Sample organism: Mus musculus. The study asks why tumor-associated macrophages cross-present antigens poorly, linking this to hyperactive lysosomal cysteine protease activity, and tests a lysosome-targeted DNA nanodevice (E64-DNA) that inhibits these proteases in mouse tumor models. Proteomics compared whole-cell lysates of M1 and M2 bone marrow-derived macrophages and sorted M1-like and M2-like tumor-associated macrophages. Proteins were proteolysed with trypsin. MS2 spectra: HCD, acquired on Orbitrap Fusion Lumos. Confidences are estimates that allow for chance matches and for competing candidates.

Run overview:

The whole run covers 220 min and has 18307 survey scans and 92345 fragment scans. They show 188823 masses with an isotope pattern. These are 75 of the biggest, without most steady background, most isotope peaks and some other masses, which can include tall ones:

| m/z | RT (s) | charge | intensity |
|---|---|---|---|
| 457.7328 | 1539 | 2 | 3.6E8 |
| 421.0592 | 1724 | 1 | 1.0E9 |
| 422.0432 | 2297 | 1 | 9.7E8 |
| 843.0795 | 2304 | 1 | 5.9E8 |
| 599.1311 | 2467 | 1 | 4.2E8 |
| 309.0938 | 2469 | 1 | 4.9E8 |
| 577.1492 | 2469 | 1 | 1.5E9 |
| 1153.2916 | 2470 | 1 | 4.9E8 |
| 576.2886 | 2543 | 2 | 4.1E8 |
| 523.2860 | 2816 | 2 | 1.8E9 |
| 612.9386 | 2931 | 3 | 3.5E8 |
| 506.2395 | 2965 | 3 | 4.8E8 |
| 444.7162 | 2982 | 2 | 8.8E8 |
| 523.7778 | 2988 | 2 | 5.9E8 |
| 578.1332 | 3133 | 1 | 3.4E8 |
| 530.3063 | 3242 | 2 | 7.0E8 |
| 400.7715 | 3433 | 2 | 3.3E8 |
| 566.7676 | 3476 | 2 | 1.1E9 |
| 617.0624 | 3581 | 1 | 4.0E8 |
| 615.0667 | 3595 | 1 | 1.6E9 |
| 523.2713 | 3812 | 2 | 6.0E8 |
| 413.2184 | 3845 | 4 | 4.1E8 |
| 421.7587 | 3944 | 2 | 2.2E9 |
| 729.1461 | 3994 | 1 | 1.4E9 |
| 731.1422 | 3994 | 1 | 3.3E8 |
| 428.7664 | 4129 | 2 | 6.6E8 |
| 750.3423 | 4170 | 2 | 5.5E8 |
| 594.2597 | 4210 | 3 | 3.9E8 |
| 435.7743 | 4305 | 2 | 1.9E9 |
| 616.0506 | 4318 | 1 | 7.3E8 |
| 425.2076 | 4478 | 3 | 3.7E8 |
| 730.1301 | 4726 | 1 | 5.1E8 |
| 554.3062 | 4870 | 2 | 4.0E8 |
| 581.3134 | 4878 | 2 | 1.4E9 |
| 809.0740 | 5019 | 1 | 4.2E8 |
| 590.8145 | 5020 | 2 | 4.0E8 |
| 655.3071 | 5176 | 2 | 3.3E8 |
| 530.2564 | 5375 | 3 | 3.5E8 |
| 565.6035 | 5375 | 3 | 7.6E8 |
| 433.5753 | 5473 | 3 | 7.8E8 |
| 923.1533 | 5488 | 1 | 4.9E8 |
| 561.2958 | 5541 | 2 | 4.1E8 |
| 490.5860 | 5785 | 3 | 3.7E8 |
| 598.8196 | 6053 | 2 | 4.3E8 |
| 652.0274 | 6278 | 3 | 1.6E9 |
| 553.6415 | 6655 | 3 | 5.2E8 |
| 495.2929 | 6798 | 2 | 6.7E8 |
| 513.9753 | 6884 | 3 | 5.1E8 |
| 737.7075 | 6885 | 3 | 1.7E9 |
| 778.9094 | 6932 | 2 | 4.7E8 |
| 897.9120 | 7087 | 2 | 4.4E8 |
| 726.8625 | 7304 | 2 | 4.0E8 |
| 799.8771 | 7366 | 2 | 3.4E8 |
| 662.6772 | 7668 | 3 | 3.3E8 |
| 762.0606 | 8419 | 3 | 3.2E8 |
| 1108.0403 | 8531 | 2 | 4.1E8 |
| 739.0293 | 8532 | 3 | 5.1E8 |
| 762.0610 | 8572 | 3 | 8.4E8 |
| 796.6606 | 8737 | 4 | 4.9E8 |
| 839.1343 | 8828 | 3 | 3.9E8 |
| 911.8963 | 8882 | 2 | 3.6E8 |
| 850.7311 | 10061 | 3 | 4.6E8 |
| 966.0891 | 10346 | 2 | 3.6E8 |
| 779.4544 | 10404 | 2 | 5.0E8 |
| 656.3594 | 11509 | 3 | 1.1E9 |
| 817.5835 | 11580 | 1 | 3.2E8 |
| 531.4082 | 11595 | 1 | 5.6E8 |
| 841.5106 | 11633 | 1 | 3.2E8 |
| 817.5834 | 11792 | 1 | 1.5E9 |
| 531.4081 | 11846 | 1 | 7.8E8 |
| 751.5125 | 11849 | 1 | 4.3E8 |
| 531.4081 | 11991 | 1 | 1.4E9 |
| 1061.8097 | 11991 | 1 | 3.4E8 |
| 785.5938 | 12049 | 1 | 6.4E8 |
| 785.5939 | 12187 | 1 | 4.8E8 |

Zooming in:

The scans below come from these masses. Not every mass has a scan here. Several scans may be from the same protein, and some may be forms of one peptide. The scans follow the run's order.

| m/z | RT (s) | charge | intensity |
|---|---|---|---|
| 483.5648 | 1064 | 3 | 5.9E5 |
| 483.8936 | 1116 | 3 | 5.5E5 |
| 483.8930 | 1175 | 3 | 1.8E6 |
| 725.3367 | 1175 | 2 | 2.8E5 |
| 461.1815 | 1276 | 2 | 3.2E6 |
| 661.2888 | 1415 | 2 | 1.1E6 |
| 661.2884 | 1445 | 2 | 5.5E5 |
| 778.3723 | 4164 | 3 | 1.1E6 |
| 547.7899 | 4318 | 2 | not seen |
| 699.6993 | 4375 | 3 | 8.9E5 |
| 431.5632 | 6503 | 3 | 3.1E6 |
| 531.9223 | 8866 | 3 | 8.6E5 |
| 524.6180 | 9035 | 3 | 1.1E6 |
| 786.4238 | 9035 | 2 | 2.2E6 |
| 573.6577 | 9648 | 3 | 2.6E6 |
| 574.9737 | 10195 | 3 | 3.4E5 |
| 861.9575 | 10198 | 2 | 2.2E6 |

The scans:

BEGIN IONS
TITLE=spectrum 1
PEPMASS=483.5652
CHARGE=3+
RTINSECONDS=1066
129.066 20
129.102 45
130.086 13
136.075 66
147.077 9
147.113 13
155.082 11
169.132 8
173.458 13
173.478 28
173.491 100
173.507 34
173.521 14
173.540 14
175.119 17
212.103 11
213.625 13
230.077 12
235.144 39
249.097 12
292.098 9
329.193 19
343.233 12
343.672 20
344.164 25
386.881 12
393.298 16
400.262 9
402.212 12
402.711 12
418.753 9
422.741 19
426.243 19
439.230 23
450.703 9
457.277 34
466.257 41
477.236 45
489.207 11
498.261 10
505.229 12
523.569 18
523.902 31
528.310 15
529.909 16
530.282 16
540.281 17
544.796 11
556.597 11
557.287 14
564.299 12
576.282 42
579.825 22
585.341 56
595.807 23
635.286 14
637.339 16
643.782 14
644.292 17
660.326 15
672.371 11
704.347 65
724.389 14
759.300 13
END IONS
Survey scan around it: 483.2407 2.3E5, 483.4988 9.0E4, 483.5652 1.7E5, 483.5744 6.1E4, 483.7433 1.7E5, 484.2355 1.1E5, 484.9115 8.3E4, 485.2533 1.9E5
Fragment ions: 147.11 -> y(1), 343.23 -> y(3), 400.26 -> y(4), 457.28 -> y(5), 528.31 -> y(6), 585.34 -> y(7), 672.37 -> y(8), 489.21 -> b(4), 129.10 -> y(1)-18, 130.09 -> y(1)-17, 759.30 -> b(7)-18
Candidate sequences:
* KMNDSNSSGAGGPVK | fairly confident, 90%
From: Ras-related protein Rab-8B (Rab8b, P61028)

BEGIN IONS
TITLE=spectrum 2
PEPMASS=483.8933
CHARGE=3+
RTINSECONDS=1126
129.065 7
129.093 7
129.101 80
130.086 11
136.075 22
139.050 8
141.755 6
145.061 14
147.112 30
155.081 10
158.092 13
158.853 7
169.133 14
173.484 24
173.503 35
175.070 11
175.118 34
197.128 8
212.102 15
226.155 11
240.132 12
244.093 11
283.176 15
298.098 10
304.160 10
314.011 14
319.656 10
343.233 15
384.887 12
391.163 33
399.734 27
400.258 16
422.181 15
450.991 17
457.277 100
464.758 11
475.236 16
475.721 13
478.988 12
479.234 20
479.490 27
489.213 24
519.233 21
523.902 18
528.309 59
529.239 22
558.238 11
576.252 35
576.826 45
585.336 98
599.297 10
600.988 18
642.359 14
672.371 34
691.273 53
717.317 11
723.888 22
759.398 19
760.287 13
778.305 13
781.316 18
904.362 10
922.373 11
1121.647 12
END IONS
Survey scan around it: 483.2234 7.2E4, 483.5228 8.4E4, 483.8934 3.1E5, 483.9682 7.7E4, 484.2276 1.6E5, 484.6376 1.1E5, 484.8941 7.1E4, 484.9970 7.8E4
Compared with scan 1, the neutral mass is about 0.98 Da heavier. Shared peaks include that scan's b(4), y(1), y(3), y(4), y(5), y(6), y(7) and y(8).
Fragment ions: 147.11 -> y(1), 343.23 -> y(3), 400.26 -> y(4), 457.28 -> y(5), 528.31 -> y(6), 585.34 -> y(7), 672.37 -> y(8), 759.40 -> y(9), 489.21 -> b(4), 576.25 -> b(5), 691.27 -> b(6), 778.31 -> b(7), 922.37 -> b(9), 129.10 -> y(1)-18, 130.09 -> y(1)-17, 558.24 -> b(5)-18, 760.29 -> b(7)-18, 904.36 -> b(9)-18, 129.07 -> internal GA, 145.06 -> internal SG, 155.08 -> internal GP, 169.13 -> internal PV-28, 175.07 -> internal SS, 197.13 -> internal PV, 212.10 -> internal GGP
Candidate sequences:
* KMNDSN(+0.98)SSGAGGPVK | confident, 98%
From: Ras-related protein Rab-8B (Rab8b, P61028)

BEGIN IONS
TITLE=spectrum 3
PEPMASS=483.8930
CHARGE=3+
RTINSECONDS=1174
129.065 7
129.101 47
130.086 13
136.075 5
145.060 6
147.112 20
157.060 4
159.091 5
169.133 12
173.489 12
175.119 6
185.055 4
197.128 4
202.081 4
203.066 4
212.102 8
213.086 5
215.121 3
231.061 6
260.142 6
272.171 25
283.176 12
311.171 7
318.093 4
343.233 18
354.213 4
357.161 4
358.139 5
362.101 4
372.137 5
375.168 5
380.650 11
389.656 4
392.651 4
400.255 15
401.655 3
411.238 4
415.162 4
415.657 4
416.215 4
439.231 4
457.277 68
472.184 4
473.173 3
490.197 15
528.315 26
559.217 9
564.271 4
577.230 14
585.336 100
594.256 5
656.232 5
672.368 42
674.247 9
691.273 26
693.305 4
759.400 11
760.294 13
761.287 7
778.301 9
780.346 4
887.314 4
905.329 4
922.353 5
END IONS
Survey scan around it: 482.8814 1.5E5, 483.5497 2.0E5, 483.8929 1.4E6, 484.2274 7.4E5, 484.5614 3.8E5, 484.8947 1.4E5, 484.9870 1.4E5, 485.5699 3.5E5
The same precursor as scan 2. A modification may sit on another residue here, which would move the fragments between the two sites. Shared peaks include that scan's y(1), y(3), y(4), y(5), y(6), y(7), y(8) and y(9).
Fragment ions: 147.11 -> y(1), 343.23 -> y(3), 400.26 -> y(4), 457.28 -> y(5), 528.32 -> y(6), 585.34 -> y(7), 672.37 -> y(8), 759.40 -> y(9), 260.14 -> b(2), 375.17 -> b(3), 490.20 -> b(4), 577.23 -> b(5), 691.27 -> b(6), 778.30 -> b(7), 389.66 -> b(7)^2, 922.35 -> b(9), 129.10 -> y(1)-18, 130.09 -> y(1)-17, 357.16 -> b(3)-18, 358.14 -> b(3)-17, 472.18 -> b(4)-18, 473.17 -> b(4)-17, 559.22 -> b(5)-18, 674.25 -> b(6)-17, 760.29 -> b(7)-18, 380.65 -> b(7)-18^2, 905.33 -> b(9)-17, 129.07 -> internal GA, 145.06 -> internal SG, 169.13 -> internal PV-28, 185.06 -> internal DS-18, 197.13 -> internal PV, 202.08 -> internal SN, 203.07 -> internal DS, 212.10 -> internal GGP, 231.06 -> internal N(+0.98)D, 311.17 -> internal GGPV, 318.09 -> internal N(+0.98)DS, 362.10 -> internal MN(+0.98)D
Candidate sequences:
* KMN(+0.98)DSNSSGAGGPVK | confident, 98%
From: Ras-related protein Rab-8B (Rab8b, P61028)

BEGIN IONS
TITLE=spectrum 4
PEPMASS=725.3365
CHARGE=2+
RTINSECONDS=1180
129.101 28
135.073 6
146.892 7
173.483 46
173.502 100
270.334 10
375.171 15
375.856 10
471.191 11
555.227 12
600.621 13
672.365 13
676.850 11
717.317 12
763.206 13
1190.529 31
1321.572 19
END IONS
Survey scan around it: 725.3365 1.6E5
Fragment ions: 672.37 -> y(8), 1190.53 -> y(13), 1321.57 -> y(14), 375.17 -> b(3), 129.10 -> y(1)-18
Candidate sequences:
* KMN(+0.98)DSNSSGAGGPVK | fairly confident, 85%
* anything else | doubtful, 15%
From: Ras-related protein Rab-8B (Rab8b, P61028)

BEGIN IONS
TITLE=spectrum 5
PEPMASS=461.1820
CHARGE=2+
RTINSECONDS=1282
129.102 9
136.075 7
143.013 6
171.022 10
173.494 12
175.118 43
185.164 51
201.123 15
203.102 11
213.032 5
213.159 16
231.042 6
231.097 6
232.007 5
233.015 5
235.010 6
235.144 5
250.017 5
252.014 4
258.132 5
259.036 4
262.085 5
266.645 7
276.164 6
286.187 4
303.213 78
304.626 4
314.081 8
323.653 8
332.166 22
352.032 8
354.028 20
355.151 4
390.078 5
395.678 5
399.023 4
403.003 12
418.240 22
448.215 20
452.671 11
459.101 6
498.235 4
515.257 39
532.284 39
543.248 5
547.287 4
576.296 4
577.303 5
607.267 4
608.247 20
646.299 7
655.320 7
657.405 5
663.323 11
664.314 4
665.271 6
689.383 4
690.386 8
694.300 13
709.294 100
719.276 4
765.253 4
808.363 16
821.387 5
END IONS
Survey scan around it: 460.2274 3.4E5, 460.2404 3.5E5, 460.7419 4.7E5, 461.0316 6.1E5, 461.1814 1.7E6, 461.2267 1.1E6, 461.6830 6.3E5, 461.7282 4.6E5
Fragment ions: 175.12 -> y(1), 303.21 -> y(2), 418.24 -> y(3), 532.28 -> y(4), 266.65 -> y(4)^2, 663.32 -> y(5), 332.17 -> y(5)^2, 259.04 -> b(2), 390.08 -> b(3), 286.19 -> y(2)-17, 515.26 -> y(4)-17, 258.13 -> y(4)-17^2, 646.30 -> y(5)-17, 323.65 -> y(5)-17^2, 231.04 -> a(2), 452.67 -> precursor-17^2
Candidate sequences:
* C(+39.99)DMNDKR | leaning, 75%
* anything else | doubtful, 25%
From: Ras-related protein Rab-8B (Rab8b, P61028), if the peptide is right

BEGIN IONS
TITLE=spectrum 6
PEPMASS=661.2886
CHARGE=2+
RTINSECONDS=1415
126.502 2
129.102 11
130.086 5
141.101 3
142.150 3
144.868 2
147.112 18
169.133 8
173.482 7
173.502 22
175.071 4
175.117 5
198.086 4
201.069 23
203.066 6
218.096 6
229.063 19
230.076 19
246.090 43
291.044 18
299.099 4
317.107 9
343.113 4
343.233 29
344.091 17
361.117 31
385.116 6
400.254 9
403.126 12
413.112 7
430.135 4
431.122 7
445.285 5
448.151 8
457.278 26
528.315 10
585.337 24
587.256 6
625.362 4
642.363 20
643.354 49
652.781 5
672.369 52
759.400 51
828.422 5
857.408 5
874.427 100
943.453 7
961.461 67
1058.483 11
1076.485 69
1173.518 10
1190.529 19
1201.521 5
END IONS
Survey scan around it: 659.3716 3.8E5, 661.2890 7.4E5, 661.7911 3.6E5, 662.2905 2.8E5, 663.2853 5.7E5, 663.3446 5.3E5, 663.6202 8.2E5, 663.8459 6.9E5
Against scan 3, this peptide measures about 128.09 Da lighter. Shared peaks include scan 3's y(1), y(3), y(4), y(5), y(6), y(7), y(8) and y(9).
Fragment ions: 147.11 -> y(1), 343.23 -> y(3), 400.25 -> y(4), 457.28 -> y(5), 528.32 -> y(6), 585.34 -> y(7), 672.37 -> y(8), 759.40 -> y(9), 874.43 -> y(10), 961.46 -> y(11), 1076.49 -> y(12), 1190.53 -> y(13), 246.09 -> b(2), 361.12 -> b(3), 448.15 -> b(4), 129.10 -> y(1)-18, 130.09 -> y(1)-17, 857.41 -> y(10)-17, 943.45 -> y(11)-18, 1058.48 -> y(12)-18, 587.26 -> y(13)-17^2, 229.06 -> b(2)-17, 344.09 -> b(3)-17, 430.14 -> b(4)-18, 431.12 -> b(4)-17, 218.10 -> a(2), 652.78 -> precursor-17^2, 175.07 -> internal SS, 203.07 -> internal DS, 230.08 -> internal ND, 299.10 -> internal NDS-18, 317.11 -> internal NDS
Candidate sequences:
* MNDSN(+0.98)SSGAGGPVK | confident, 99%
From: Ras-related protein Rab-8B (Rab8b, P61028)

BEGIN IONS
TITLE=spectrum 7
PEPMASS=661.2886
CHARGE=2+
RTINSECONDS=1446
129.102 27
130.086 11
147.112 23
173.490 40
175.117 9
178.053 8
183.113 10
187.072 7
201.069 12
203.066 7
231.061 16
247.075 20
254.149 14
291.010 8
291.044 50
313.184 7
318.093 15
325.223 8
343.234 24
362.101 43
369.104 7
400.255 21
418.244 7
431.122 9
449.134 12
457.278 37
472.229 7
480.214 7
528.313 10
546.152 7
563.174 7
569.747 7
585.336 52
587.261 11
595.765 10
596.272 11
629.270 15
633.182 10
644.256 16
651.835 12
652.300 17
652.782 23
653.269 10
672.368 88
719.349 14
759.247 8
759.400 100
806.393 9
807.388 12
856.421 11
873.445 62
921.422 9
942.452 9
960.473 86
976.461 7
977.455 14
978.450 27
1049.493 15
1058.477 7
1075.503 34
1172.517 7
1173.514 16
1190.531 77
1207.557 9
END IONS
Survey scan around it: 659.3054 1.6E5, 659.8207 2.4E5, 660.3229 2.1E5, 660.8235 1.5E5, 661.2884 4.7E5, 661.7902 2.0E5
The same precursor as scan 6. A modification may sit on another residue here, which would move the fragments between the two sites. Recurring here: that scan's y(3), y(4), y(5), y(6), y(7), y(8), y(9) and y(13).
Fragment ions: 147.11 -> y(1), 343.23 -> y(3), 400.26 -> y(4), 457.28 -> y(5), 528.31 -> y(6), 585.34 -> y(7), 672.37 -> y(8), 759.40 -> y(9), 873.45 -> y(10), 960.47 -> y(11), 1075.50 -> y(12), 1190.53 -> y(13), 595.77 -> y(13)^2, 247.08 -> b(2), 362.10 -> b(3), 449.13 -> b(4), 563.17 -> b(5), 129.10 -> y(1)-18, 130.09 -> y(1)-17, 325.22 -> y(3)-18, 856.42 -> y(10)-17, 472.23 -> y(11)-17^2, 1058.48 -> y(12)-17, 1172.52 -> y(13)-18, 431.12 -> b(4)-18, 546.15 -> b(5)-17, 633.18 -> b(6)-17, 203.07 -> internal DS, 231.06 -> internal N(+0.98)D, 254.15 -> internal GPV, 318.09 -> internal N(+0.98)DS, 596.27 -> y(13)^2 isotope
Candidate sequences:
* MN(+0.98)DSNSSGAGGPVK | confident, 99%
From: Ras-related protein Rab-8B (Rab8b, P61028)

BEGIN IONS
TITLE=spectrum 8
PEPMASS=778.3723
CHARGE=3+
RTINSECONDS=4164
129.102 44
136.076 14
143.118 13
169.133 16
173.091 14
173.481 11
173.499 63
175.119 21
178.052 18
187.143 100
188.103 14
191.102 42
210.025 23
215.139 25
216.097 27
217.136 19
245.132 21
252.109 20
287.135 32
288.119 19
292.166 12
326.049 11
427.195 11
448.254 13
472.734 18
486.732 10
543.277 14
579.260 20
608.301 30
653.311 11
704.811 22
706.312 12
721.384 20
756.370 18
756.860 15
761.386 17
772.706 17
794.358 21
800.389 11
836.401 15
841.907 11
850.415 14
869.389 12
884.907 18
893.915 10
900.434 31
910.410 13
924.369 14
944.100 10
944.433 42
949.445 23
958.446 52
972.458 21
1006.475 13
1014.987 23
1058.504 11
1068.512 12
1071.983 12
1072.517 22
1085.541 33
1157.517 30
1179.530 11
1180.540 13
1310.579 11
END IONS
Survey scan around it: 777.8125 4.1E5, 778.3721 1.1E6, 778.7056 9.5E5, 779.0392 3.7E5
Fragment ions: 191.10 -> y(2), 292.17 -> b(2), 972.46 -> b(8), 486.73 -> b(8)^2, 1085.54 -> b(9), 543.28 -> b(9)^2, 756.37 -> b(13)^2, 850.42 -> b(15)^2, 893.92 -> b(16)^2, 958.45 -> b(17)^2, 1014.99 -> b(18)^2, 173.09 -> y(2)-18, 287.14 -> y(3)-18, 288.12 -> y(3)-17, 1068.51 -> b(9)-17, 841.91 -> b(15)-17^2, 884.91 -> b(16)-18^2, 949.45 -> b(17)-18^2, 1006.48 -> b(18)-17^2, 772.71 -> precursor-17^3, 427.20 -> internal PSNQ, 136.08 -> imm. Y
Candidate sequences:
* YKDNLNSHLPSNQSTSELNTA | fairly confident, 90%
From: Cyclin-dependent kinase 6 (Cdk6, Q64261)

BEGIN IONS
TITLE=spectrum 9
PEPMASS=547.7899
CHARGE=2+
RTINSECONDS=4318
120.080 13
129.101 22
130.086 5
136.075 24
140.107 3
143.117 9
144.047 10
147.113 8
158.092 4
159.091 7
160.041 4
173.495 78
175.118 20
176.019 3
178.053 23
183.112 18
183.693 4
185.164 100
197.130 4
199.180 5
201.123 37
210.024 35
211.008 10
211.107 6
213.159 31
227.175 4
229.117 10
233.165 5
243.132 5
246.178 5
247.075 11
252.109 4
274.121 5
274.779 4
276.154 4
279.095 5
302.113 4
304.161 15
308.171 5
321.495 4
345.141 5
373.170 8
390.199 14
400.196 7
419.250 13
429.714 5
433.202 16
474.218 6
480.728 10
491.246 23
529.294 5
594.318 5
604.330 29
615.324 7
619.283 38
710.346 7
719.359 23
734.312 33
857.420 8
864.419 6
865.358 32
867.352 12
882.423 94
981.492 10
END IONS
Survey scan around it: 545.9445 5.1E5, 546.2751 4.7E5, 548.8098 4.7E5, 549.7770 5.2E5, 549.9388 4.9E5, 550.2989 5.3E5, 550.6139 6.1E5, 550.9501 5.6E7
Fragment ions: 147.11 -> y(1), 276.15 -> y(2), 390.20 -> y(3), 719.36 -> y(6), 882.42 -> y(7), 981.49 -> y(8), 213.16 -> b(2), 491.25 -> b(4), 604.33 -> b(5), 129.10 -> y(1)-18, 130.09 -> y(1)-17, 373.17 -> y(3)-17, 474.22 -> y(4)-17, 864.42 -> y(7)-18, 433.20 -> y(7)-17^2, 185.16 -> a(2), 201.12 -> internal DI-28, 229.12 -> internal DI, 279.10 -> internal YD, 345.14 -> internal TNE, 136.08 -> imm. Y
Candidate sequences:
* LVYDITNEK | confident, 99%
From: Ras-related protein Rab-8B (Rab8b, P61028) (or a close relative)

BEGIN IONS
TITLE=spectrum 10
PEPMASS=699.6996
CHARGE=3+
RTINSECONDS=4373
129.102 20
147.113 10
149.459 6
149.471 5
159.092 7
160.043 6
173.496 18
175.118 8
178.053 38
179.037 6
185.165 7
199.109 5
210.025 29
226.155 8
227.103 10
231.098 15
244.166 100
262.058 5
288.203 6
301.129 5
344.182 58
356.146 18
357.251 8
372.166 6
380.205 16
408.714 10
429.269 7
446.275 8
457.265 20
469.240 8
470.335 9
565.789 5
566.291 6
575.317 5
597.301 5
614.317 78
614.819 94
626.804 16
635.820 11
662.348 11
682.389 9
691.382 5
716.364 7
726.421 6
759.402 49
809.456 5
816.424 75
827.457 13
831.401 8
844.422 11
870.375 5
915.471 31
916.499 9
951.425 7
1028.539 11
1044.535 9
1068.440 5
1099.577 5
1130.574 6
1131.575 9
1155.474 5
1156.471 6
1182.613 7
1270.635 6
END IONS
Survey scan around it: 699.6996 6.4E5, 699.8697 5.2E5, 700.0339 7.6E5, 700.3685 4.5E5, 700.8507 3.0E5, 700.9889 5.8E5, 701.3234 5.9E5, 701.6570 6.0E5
Fragment ions: 175.12 -> y(1), 288.20 -> y(2), 446.28 -> y(4), 575.32 -> y(5), 662.35 -> y(6), 759.40 -> y(7), 380.21 -> y(7)^2, 816.42 -> y(8), 408.71 -> y(8)^2, 1044.54 -> y(10), 1270.64 -> y(12), 635.82 -> y(12)^2, 726.42 -> b(7), 827.46 -> b(8), 1182.61 -> b(11), 809.46 -> b(8)-18, 185.17 -> a(2), 356.15 -> internal PEE
Candidate sequences:
* VIKADAQTPEEVGPSEASLR | confident, 99%
From: Vacuolar ATPase assembly protein VMA22 (Vma22, Q8VE99)
Likely co-fragmented peptide: GGWALAQTENQPK [z=2] - 147.11 -> y(1), 244.17 -> y(2), 301.13 -> b(3), 372.17 -> b(4), 716.36 -> y(6), 844.42 -> y(7), 1028.54 -> y(9), 1099.58 -> y(10)

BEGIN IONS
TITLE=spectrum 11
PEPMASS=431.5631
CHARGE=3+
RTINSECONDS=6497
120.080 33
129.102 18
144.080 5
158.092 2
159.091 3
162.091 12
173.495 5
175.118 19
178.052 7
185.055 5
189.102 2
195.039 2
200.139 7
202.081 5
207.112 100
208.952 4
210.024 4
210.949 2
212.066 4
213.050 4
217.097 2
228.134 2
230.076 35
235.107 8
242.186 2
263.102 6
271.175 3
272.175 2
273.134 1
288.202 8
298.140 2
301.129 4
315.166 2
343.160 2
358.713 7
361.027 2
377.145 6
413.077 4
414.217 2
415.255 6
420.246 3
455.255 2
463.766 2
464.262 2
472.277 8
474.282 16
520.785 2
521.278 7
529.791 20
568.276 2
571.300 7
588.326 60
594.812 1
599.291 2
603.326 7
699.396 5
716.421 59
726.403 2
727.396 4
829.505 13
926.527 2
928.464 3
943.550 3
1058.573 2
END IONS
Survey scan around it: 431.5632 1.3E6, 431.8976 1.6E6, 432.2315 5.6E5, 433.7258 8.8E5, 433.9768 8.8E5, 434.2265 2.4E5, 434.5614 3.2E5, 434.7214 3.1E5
Fragment ions: 175.12 -> y(1), 288.20 -> y(2), 474.28 -> y(3), 588.33 -> y(4), 716.42 -> y(5), 358.71 -> y(5)^2, 829.51 -> y(6), 415.26 -> y(6)^2, 943.55 -> y(7), 472.28 -> y(7)^2, 1058.57 -> y(8), 529.79 -> y(8)^2, 603.33 -> y(9)^2, 235.11 -> b(2), 158.09 -> y(1)-17, 271.18 -> y(2)-17, 571.30 -> y(4)-17, 699.40 -> y(5)-17, 926.53 -> y(7)-17, 463.77 -> y(7)-17^2, 520.79 -> y(8)-18^2, 521.28 -> y(8)-17^2, 594.81 -> y(9)-17^2, 217.10 -> b(2)-18, 207.11 -> a(2), 200.14 -> internal NI-28, 202.08 -> internal DN-28, 228.13 -> internal NI, 230.08 -> internal DN, 242.19 -> internal IK, 263.10 -> internal FD, 273.13 -> internal NW-28, 301.13 -> internal NW, 343.16 -> internal DNI, 377.15 -> internal FDN, 120.08 -> imm. F, 159.09 -> imm. W
Candidate sequences:
* SFDNIKNWIR | confident, 99%
From: Ras-related protein Rab-8B (Rab8b, P61028)

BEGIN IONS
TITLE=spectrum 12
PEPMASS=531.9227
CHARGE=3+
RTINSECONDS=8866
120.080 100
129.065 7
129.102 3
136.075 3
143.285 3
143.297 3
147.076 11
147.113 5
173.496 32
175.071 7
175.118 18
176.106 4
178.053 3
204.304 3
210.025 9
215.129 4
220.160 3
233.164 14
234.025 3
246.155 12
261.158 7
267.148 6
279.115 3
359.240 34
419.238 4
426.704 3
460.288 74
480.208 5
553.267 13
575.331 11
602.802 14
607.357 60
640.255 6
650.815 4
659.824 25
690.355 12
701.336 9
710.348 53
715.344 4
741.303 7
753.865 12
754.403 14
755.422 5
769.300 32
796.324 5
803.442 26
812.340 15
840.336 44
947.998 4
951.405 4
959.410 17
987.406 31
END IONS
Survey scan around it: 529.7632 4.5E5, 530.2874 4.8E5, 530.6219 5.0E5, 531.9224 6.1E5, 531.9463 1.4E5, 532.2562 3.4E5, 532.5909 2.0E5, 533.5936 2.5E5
Fragment ions: 175.12 -> y(1), 246.16 -> y(2), 359.24 -> y(3), 460.29 -> y(4), 607.36 -> y(5), 553.27 -> y(9)^2, 602.80 -> y(10)^2, 659.82 -> y(11)^2, 710.35 -> y(12)^2, 753.87 -> y(13)^2, 175.07 -> b(2), 640.26 -> b(6), 769.30 -> b(7), 840.34 -> b(8), 987.41 -> b(9), 650.82 -> y(11)-18^2, 701.34 -> y(12)-18^2, 147.08 -> a(2), 741.30 -> a(7), 812.34 -> a(8), 959.41 -> a(9), 120.08 -> imm. F
Candidate sequences:
* SSTNVEEAFFTLAR, carrying a sodium ion in place of a proton (+21.982 Da) at an undetermined site | fairly confident, 90%
From: Ras-related protein Rab-8B (Rab8b, P61028)

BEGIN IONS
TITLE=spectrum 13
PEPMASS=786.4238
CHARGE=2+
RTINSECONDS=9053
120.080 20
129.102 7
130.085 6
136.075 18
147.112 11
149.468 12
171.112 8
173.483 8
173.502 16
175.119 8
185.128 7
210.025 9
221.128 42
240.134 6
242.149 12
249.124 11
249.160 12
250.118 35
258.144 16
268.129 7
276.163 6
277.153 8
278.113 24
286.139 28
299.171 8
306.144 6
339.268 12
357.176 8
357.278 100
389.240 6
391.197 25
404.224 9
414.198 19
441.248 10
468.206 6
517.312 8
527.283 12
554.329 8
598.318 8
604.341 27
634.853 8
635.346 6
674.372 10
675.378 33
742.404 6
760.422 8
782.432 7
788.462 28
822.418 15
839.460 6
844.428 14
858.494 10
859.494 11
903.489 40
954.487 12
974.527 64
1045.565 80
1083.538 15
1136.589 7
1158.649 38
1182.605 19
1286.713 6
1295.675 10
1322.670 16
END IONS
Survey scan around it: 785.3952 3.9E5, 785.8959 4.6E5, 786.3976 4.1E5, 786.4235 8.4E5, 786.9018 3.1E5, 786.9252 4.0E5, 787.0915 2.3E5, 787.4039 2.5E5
Fragment ions: 175.12 -> y(1), 276.16 -> y(2), 404.22 -> y(3), 517.31 -> y(4), 604.34 -> y(5), 675.38 -> y(6), 788.46 -> y(7), 903.49 -> y(8), 974.53 -> y(9), 1045.57 -> y(10), 1158.65 -> y(11), 1286.71 -> y(12), 286.14 -> b(3), 414.20 -> b(4), 527.28 -> b(5), 598.32 -> b(6), 634.85 -> y(12)-18^2, 635.35 -> y(12)-17^2, 268.13 -> b(3)-18, 258.14 -> a(3), 171.11 -> internal GL, 185.13 -> internal LA, 242.15 -> internal LQ, 299.17 -> internal GLQ
Candidate sequences:
* DGLQLAADIASLQTR | confident, 99%
From: Vacuolar ATPase assembly protein VMA22 (Vma22, Q8VE99)
Likely co-fragmented peptide: NYIVEDGDIIFFK [z=2] - 147.11 -> y(1), 278.11 -> b(2), 391.20 -> b(3), 441.25 -> y(3), 839.46 -> y(7), 954.49 -> y(8), 1083.54 -> y(9), 1182.61 -> y(10)

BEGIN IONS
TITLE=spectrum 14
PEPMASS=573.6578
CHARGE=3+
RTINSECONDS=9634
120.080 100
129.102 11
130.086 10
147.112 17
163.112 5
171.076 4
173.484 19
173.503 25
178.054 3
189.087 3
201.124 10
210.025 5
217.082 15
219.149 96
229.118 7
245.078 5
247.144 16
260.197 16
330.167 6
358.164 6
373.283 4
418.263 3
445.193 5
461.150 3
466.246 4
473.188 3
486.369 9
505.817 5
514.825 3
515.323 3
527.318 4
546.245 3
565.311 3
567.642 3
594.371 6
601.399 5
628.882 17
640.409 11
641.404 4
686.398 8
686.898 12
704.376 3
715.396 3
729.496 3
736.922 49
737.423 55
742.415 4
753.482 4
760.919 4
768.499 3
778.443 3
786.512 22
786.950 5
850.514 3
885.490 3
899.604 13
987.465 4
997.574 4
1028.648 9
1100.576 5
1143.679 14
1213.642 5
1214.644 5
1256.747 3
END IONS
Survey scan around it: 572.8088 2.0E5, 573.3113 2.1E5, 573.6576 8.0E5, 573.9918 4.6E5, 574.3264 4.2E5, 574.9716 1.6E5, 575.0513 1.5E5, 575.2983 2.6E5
Fragment ions: 147.11 -> y(1), 260.20 -> y(2), 373.28 -> y(3), 486.37 -> y(4), 601.40 -> y(5), 729.50 -> y(6), 786.51 -> y(7), 899.60 -> y(8), 1028.65 -> y(9), 514.83 -> y(9)^2, 1143.68 -> y(10), 1256.75 -> y(11), 628.88 -> y(11)^2, 686.40 -> y(12)^2, 736.92 -> y(13)^2, 247.14 -> b(2), 786.95 -> b(14)^2, 129.10 -> y(1)-18, 130.09 -> y(1)-17, 768.50 -> y(7)-18, 505.82 -> y(9)-18^2, 1100.58 -> b(10)-18, 219.15 -> a(2), 189.09 -> internal TD-28, 201.12 -> internal VT, 217.08 -> internal TD, 229.12 -> internal DI, 245.08 -> internal DE, 330.17 -> internal TDI, 358.16 -> internal IDE, 445.19 -> internal TDID, 473.19 -> internal DIDE, 120.08 -> imm. F, 515.32 -> y(9)^2 isotope, 686.90 -> y(12)^2 isotope, 737.42 -> y(13)^2 isotope
Candidate sequences:
* FVTDIDELGKDLLLK | confident, 99%
From: Cyclin-dependent kinase 6 (Cdk6, Q64261)

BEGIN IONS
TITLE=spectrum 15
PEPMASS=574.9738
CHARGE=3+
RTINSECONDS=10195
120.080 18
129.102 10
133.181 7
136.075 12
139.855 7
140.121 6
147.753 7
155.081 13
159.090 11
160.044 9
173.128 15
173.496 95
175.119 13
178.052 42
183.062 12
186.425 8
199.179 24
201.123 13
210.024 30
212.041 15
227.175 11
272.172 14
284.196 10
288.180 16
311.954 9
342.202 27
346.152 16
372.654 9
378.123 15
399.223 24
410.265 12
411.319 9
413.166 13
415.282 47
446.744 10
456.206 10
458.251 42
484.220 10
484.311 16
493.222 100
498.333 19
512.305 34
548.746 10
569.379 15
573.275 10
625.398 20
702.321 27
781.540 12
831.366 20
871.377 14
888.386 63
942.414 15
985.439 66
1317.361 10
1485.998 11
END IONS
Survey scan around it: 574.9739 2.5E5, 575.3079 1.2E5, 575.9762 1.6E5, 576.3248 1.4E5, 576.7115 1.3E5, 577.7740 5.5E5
Fragment ions: 175.12 -> y(1), 272.17 -> y(2), 458.25 -> y(3), 573.28 -> y(4), 702.32 -> y(5), 831.37 -> y(6), 888.39 -> y(7), 985.44 -> y(8), 493.22 -> y(8)^2, 227.18 -> b(2), 342.20 -> b(3), 625.40 -> b(6), 484.22 -> y(8)-18^2, 199.18 -> a(2), 155.08 -> internal PG, 284.20 -> internal IIG, 399.22 -> internal DIIG, 413.17 -> internal PGEE, 159.09 -> imm. W
Candidate sequences:
* ILDIIGLPGEEDWPR | confident, 99%
From: Cyclin-dependent kinase 6 (Cdk6, Q64261)

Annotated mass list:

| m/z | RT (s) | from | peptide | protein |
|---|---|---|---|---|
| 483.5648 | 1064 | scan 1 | KMNDSNSSGAGGPVK | Rab8b |
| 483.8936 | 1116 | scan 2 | KMNDSN(+0.98)SSGAGGPVK | Rab8b |
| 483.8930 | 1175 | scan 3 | KMN(+0.98)DSNSSGAGGPVK | Rab8b |
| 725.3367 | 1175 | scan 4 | KMN(+0.98)DSNSSGAGGPVK | Rab8b |
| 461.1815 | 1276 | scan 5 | C(+39.99)DMNDKR (uncertain) | Rab8b, if the peptide is right |
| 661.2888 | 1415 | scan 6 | MNDSN(+0.98)SSGAGGPVK | Rab8b |
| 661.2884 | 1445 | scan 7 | MN(+0.98)DSNSSGAGGPVK | Rab8b |
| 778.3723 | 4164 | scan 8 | YKDNLNSHLPSNQSTSELNTA | Cdk6 |
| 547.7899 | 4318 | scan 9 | LVYDITNEK | Rab8b (or a close relative) |
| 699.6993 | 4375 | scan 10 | VIKADAQTPEEVGPSEASLR | Vma22 |
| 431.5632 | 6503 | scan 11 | SFDNIKNWIR | Rab8b |
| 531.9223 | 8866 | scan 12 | SSTNVEEAFFTLAR, carrying a sodium ion in place of a proton (+21.982 Da) at an undetermined site | Rab8b |
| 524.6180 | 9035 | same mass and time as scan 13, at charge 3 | DGLQLAADIASLQTR | Vma22 |
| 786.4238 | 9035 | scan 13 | DGLQLAADIASLQTR | Vma22 |
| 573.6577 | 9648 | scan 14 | FVTDIDELGKDLLLK | Cdk6 |
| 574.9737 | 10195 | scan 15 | ILDIIGLPGEEDWPR | Cdk6 |
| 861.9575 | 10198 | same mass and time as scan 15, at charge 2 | ILDIIGLPGEEDWPR | Cdk6 |

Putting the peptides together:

- Scans 1, 2, 3, 4, 6, 7, 9, 11 and 12: 5 peptides of Ras-related protein Rab-8B (Rab8b, P61028). These scans cover residues 86-104, 154-167 and 176-190 of its 207 residues. 1 of the peptides could also come from a close relative. Scan 5 may belong here too.
- Scans 8, 14 and 15: 3 peptides of Cyclin-dependent kinase 6 (Cdk6, Q64261). These scans cover residues 231-245, 265-279 and 306-326 of its 326 residues.
- Scans 10 and 13: 2 peptides of Vacuolar ATPase assembly protein VMA22 (Vma22, Q8VE99). These scans cover residues 83-102 and 143-157 of its 180 residues.